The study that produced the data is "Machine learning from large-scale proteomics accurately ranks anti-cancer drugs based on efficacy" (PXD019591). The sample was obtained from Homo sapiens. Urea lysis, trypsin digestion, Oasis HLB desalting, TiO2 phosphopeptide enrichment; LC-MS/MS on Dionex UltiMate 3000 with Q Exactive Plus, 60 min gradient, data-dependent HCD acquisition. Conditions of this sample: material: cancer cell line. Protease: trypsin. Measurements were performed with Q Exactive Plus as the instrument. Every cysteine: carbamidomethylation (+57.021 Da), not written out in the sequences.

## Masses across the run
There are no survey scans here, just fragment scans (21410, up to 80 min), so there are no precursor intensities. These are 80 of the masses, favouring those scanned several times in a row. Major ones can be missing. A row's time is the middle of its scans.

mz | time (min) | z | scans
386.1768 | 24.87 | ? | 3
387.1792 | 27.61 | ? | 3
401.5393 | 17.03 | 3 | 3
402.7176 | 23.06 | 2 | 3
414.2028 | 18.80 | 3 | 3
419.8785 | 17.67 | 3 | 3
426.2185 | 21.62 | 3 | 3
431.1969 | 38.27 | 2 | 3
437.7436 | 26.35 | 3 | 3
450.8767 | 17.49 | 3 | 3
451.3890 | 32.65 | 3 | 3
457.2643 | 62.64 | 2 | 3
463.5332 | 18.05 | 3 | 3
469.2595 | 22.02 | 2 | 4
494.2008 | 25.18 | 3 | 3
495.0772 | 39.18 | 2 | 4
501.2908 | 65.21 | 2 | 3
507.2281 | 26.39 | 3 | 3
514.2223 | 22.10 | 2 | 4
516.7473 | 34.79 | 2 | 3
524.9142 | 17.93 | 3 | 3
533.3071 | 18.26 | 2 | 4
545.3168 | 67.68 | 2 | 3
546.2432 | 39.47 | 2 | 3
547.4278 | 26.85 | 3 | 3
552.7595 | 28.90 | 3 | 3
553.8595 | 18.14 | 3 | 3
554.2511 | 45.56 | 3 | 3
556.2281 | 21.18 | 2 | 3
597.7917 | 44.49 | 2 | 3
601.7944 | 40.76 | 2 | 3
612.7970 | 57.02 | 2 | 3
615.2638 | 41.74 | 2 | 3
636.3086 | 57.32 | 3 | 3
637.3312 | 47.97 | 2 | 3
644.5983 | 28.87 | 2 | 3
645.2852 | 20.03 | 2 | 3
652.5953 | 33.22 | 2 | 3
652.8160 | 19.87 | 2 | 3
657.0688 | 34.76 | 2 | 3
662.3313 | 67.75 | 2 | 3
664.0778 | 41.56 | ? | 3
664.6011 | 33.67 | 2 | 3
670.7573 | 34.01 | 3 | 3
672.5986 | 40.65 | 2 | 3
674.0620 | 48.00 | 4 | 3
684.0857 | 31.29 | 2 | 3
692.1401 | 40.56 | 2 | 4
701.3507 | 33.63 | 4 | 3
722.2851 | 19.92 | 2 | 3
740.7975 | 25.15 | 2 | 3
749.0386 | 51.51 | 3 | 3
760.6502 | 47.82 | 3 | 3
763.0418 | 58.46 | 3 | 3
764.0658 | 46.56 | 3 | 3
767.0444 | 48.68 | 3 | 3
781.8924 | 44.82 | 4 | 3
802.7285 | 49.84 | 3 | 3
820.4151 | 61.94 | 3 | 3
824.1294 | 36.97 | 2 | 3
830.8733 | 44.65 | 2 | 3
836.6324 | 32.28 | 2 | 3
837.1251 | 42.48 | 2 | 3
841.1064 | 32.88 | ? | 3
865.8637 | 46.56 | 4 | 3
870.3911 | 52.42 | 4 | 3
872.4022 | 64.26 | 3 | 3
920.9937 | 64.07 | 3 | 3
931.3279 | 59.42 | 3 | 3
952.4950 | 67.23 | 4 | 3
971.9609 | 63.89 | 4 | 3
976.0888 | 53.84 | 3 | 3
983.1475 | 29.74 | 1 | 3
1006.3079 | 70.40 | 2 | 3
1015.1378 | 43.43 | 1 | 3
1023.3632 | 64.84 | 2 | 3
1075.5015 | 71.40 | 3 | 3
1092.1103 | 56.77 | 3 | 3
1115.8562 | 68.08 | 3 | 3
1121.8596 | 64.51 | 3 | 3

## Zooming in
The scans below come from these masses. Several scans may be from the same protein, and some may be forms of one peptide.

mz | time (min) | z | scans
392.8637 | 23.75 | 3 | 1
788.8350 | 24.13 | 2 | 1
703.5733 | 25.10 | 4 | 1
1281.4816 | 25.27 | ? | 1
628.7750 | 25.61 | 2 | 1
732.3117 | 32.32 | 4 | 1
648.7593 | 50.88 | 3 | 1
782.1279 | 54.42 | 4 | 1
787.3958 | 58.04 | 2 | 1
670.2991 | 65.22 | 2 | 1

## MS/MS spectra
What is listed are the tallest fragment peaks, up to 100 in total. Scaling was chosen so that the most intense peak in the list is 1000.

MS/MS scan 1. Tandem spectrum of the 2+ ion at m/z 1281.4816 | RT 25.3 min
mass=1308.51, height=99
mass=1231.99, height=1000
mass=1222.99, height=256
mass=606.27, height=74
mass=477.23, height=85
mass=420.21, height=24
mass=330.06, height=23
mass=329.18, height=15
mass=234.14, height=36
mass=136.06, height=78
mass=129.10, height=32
Likeliest peptide: KAEQGS(+79.97)EEEGEGEEEEEEGGESK
Conf.: highly likely, 90%
Assignments: 234.14: y2, 420.21: y4, 477.23: y5, 606.27: y6, 1308.51: y12, 329.18: b3, 129.10: y1-H2O

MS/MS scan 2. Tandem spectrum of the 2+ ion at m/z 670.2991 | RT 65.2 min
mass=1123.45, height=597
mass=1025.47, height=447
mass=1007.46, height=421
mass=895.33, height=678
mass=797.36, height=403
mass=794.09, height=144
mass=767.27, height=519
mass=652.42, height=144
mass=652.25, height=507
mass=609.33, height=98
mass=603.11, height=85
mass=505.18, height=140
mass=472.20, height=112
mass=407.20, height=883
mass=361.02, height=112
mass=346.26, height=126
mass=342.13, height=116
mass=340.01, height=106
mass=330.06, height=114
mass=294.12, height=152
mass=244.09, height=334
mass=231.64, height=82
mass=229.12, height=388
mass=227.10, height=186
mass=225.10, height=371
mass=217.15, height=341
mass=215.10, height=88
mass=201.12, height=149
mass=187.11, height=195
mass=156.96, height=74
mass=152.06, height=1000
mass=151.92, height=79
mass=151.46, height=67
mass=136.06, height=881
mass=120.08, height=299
Likeliest peptide: HSS(+79.97)IFDQLDVV
Conf.: highly likely, 90%
Other contenders: HS(+79.97)SIFDQLDVV (less likely, 10%)
Same sequence; the site is what is uncertain.
Assignments (best match): 217.15: y2, 225.10: b2, 505.18: b4, 652.25: b5, 767.27: b6, 895.33: b7, 1123.45: b9, 294.12: b3-H3PO4, 407.20: b4-H3PO4, 797.36: b7-H3PO4, 1025.47: b9-H3PO4, 187.11: int. DV-CO, 201.12: int. LD-CO, 215.10: int. DV, 229.12: int. LD, 244.09: int. DQ, 472.20: int. DQLD, 120.08: immonium F

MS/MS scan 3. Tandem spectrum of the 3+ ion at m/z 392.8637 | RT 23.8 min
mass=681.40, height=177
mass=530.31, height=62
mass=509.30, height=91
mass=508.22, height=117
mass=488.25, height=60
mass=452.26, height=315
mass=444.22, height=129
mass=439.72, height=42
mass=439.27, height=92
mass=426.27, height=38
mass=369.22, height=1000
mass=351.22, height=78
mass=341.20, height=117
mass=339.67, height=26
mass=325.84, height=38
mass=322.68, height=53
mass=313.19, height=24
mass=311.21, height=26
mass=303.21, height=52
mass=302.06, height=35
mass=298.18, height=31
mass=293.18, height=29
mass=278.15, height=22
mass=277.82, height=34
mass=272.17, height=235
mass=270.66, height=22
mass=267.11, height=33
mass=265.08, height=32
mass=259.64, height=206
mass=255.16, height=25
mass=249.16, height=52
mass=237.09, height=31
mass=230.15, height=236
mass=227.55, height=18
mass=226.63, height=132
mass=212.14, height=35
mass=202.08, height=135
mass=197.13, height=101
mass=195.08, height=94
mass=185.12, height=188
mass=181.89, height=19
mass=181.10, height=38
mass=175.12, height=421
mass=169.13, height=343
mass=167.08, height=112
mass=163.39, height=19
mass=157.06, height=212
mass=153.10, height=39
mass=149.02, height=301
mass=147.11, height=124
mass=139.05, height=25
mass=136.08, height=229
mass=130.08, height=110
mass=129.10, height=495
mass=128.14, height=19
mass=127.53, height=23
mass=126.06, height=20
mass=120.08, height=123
Likeliest peptide: NSPVTKT(+79.97)PPR
Conf.: almost certain, 98%
Assignments: 175.12: y1, 272.17: y2, 369.22: y3, 185.12: y3++, 339.67: y5++, 439.72: y7++, 488.25: y8++, 325.84: y8+++, 202.08: b2, 351.22: y3-H2O, 452.26: y4-H3PO4, 226.63: y4-H3PO4++, 267.11: y4-NH3++, 681.40: y6-H3PO4, 341.20: y6-H3PO4++, 439.27: y8-H3PO4++, 169.13: int. PV-CO, 197.13: int. PV, 212.14: int. TK-H2O, 230.15: int. TK, 298.18: int. PVT, 426.27: int. PVTK, 508.22: int. TKT(+79.97)P

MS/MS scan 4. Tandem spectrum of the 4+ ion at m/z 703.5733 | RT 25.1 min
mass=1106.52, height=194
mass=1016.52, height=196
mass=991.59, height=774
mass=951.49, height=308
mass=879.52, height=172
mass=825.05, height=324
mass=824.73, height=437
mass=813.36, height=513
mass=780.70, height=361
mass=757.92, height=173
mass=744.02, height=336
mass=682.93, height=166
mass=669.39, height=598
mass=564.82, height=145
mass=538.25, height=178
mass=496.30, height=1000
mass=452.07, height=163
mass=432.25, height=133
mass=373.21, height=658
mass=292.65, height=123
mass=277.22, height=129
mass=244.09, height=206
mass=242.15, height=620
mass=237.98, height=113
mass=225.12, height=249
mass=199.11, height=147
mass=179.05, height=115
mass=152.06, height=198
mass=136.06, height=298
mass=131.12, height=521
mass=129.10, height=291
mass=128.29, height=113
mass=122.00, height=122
Likeliest peptide: IQDQS(+79.97)EEEEEEEKHPPKPAKPEK
Conf.: highly likely, 90%
Assignments: 373.21: y3, 669.39: y6, 991.59: y9, 496.30: y9++, 757.92: y13++, 951.49: y16++, 242.15: b2, 129.10: y1-H2O, 225.12: b2-NH3, 244.09: int. QD

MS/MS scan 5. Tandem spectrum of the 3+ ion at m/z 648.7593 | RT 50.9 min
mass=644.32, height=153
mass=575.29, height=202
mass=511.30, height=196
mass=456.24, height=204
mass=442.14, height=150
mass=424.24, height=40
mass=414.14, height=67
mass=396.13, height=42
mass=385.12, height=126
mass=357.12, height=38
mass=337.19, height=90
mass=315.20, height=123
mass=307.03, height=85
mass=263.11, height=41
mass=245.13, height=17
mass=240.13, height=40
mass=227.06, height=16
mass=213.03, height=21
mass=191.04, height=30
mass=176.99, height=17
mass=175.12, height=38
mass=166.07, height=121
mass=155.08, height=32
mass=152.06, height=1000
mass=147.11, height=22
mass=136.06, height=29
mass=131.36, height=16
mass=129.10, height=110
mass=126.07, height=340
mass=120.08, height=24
Likeliest peptide: not identified

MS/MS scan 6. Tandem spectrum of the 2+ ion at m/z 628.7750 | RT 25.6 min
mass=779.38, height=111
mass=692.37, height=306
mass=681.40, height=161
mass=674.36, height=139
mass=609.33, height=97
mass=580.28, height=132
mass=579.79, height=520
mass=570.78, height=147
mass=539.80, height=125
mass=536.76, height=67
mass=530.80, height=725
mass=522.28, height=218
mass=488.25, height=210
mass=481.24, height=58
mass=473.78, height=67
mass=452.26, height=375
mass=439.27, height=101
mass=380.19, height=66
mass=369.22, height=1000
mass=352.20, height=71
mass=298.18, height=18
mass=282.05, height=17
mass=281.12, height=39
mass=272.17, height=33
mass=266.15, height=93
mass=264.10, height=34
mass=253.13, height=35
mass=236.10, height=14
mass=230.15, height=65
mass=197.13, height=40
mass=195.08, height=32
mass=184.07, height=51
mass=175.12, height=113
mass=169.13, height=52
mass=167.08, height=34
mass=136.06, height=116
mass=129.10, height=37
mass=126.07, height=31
Relative to scan 3, the neutral mass is about 79.97 Da heavier. Shared peaks include scan 3's y1, y2, y3 and y8++. Shifted by that mass: that scan's b2 to 282.05.
Likeliest peptide: NS(+79.97)PVTKT(+79.97)PPR
Conf.: almost certain, 99%
Assignments: 175.12: y1, 272.17: y2, 369.22: y3, 779.38: y6, 488.25: y8++, 282.05: b2, 352.20: y3-NH3, 452.26: y4-H3PO4, 681.40: y6-H3PO4, 439.27: y8-H3PO4++, 184.07: b2-H3PO4, 281.12: b3-H3PO4, 380.19: b4-H3PO4, 481.24: b5-H3PO4, 609.33: b6-H3PO4, 579.79: precursor-H3PO4++, 169.13: int. PV-CO, 197.13: int. PV, 230.15: int. TK, 298.18: int. PVT

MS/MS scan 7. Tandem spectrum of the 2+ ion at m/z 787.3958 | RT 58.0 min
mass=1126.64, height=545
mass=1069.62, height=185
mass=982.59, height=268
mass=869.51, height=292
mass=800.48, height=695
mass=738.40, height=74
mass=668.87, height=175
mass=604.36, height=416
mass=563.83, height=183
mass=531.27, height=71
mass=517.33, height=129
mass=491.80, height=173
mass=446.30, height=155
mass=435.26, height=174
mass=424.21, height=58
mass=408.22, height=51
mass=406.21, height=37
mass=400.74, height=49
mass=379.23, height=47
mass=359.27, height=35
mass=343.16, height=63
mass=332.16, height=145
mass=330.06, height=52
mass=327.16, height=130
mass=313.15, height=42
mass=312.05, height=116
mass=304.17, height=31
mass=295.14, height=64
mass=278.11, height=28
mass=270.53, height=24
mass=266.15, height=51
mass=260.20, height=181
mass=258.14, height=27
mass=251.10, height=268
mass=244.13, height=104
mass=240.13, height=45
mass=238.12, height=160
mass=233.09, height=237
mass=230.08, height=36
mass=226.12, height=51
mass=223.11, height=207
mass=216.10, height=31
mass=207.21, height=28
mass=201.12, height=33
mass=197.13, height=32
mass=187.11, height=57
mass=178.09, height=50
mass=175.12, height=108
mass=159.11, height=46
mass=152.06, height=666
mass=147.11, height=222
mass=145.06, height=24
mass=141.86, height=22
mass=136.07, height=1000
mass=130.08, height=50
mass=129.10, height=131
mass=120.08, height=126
Likeliest peptide: YSVGSLS(+79.97)PVSASVLK
Conf.: almost certain, 99%
Assignments: 147.11: y1, 260.20: y2, 359.27: y3, 446.30: y4, 517.33: y5, 604.36: y6, 800.48: y8, 400.74: y8++, 251.10: b2, 129.10: y1-H2O, 130.08: y1-NH3, 869.51: y9-H3PO4, 435.26: y9-H3PO4++, 982.59: y10-H3PO4, 491.80: y10-H3PO4++, 1069.62: y11-H3PO4, 1126.64: y12-H3PO4, 563.83: y12-H3PO4++, 233.09: b2-H2O, 332.16: b3-H2O, 223.11: a2, 145.06: int. GS, 159.11: int. SV-CO, 187.11: int. SV, 197.13: int. PV, 201.12: int. SL, 226.12: int. SVG-H2O, 240.13: int. GSL-H2O, 244.13: int. SVG, 258.14: int. GSL

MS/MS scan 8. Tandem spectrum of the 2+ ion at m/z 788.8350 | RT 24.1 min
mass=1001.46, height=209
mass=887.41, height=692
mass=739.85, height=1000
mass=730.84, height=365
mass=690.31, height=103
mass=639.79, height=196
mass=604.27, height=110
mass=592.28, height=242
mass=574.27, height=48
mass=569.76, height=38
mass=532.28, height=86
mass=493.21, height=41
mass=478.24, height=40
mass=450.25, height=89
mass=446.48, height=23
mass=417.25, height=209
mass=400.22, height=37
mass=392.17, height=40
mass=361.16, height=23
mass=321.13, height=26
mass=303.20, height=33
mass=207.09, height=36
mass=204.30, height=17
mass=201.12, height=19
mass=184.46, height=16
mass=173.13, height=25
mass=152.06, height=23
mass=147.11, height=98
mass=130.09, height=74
Likeliest peptide: VTAS(+79.97)HNPEEDNGVK
Conf.: almost certain, 99%
Assignments: 147.11: y1, 303.20: y3, 417.25: y4, 532.28: y5, 887.41: y8, 1001.46: y9, 569.76: y10++, 201.12: b2, 130.09: y1-NH3, 400.22: y4-NH3, 604.27: y11-H3PO4++, 639.79: y12-H3PO4++, 690.31: y13-H3PO4++, 478.24: b5-H3PO4, 592.28: b6-H3PO4, 173.13: a2, 739.85: precursor-H3PO4++

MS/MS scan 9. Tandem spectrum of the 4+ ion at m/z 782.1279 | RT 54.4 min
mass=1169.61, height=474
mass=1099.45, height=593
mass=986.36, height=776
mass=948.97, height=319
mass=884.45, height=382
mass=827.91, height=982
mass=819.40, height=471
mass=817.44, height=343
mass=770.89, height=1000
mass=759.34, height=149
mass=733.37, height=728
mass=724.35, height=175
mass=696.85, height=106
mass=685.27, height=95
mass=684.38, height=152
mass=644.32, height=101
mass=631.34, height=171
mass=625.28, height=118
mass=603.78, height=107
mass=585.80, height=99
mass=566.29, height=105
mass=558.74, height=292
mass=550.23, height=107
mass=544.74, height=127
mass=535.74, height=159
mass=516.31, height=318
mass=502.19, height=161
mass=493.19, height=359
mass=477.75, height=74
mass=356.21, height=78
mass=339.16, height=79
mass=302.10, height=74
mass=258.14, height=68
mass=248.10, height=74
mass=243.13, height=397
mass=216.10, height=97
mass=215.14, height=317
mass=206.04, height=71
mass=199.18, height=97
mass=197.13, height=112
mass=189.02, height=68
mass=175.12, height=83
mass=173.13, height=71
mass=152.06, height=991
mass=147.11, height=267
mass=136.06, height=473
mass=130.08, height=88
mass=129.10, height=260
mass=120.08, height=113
Likeliest peptide: QGS(+79.97)LHVGDEILEINGTNVTNHSVDQLQK
Conf.: highly likely, 90%
Assignments: 147.11: y1, 516.31: y4, 631.34: y5, 817.44: y7, 477.75: y8++, 770.89: y14++, 827.91: y15++, 884.45: y16++, 948.97: y17++, 502.19: b9++, 558.74: b10++, 129.10: y1-H2O, 130.08: y1-NH3, 258.14: y2-NH3, 733.37: y13-H2O++, 819.40: y15-NH3++, 685.27: b6-NH3, 986.36: b9-NH3, 493.19: b9-H2O++, 1099.45: b10-NH3, 550.23: b10-NH3++, 566.29: b11-H3PO4++, 215.14: int. EI-CO, 216.10: int. TN, 243.13: int. EI, 302.10: int. GDE, 356.21: int. EIL

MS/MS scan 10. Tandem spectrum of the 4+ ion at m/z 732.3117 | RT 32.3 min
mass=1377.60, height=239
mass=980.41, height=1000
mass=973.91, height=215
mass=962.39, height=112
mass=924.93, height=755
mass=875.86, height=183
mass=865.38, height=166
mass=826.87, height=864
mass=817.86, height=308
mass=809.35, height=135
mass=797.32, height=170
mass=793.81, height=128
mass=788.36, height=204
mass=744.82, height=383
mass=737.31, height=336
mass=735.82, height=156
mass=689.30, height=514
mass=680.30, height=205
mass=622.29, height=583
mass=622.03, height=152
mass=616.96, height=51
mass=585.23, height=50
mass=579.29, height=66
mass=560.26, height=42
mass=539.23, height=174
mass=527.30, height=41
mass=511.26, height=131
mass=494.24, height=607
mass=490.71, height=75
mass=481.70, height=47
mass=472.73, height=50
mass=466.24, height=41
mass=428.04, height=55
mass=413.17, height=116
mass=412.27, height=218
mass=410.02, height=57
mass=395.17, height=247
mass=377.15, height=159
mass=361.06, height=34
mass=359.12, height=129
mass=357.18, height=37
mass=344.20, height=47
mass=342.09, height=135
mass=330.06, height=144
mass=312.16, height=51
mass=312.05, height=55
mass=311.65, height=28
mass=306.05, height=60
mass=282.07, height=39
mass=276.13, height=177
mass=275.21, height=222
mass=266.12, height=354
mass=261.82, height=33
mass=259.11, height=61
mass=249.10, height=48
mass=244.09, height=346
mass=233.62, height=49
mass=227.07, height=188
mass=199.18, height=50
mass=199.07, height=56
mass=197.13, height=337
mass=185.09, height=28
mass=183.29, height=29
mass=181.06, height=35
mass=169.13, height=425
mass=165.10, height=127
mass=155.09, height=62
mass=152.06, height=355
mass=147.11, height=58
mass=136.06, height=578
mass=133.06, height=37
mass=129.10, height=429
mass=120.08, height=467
Likeliest peptide: HQEVQDQDPVFQGSDSSGYQS(+79.97)DHKK
Conf.: highly likely, 90%
Assignments: 147.11: y1, 275.21: y2, 412.27: y3, 527.30: y4, 875.86: y15++, 973.91: y17++, 266.12: b2, 395.17: b3, 494.24: b4, 622.29: b5, 311.65: b5++, 737.31: b6, 865.38: b7, 980.41: b8, 490.71: b8++, 539.23: b9++, 129.10: y1-H2O, 472.73: y8-H3PO4++, 1377.60: y13-H3PO4, 689.30: y13-H3PO4++, 793.81: y14-NH3++, 826.87: y15-H3PO4++, 924.93: y17-H3PO4++, 249.10: b2-NH3, 962.39: b8-H2O, 481.70: b8-H2O++, 466.24: a4, 169.13: int. PV-CO, 197.13: int. PV, 244.09: int. QD, 276.13: int. FQ, 312.16: int. DPV, 344.20: int. PVF, 359.12: int. DQD, 120.08: immonium F

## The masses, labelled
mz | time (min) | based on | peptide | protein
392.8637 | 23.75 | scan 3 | NSPVTKT(+79.97)PPR | EIF4EBP1
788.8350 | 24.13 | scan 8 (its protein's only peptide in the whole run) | VTAS(+79.97)HNPEEDNGVK | PGM3 (rests on one peptide)
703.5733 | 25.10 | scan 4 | IQDQS(+79.97)EEEEEEEKHPPKPAKPEK | ABCF1
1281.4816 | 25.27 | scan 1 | KAEQGS(+79.97)EEEGEGEEEEEEGGESK | ABCF1
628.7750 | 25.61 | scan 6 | NS(+79.97)PVTKT(+79.97)PPR | EIF4EBP1
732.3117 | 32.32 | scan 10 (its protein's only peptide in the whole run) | HQEVQDQDPVFQGSDSSGYQS(+79.97)DHKK | POLR1F (rests on one peptide)
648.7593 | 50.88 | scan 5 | unassigned | -
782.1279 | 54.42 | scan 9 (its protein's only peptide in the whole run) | QGS(+79.97)LHVGDEILEINGTNVTNHSVDQLQK | MPP1 (rests on one peptide)
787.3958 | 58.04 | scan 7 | YSVGSLS(+79.97)PVSASVLK | DBF4
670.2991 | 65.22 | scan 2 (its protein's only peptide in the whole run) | HSS(+79.97)IFDQLDVV (site uncertain) | MPP1 (rests on one peptide)

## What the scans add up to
- Scans 1 and 4: 2 peptides of ATP-binding cassette sub-family F member 1 (ABCF1, Q8NE71). These scans cover residues 136-158 and 223-245 of its 845 residues.
- Scans 2 and 9: 2 peptides of 55 kDa erythrocyte membrane protein (MPP1, Q00013). These scans cover residues 108-135 and 259-269 of its 466 residues.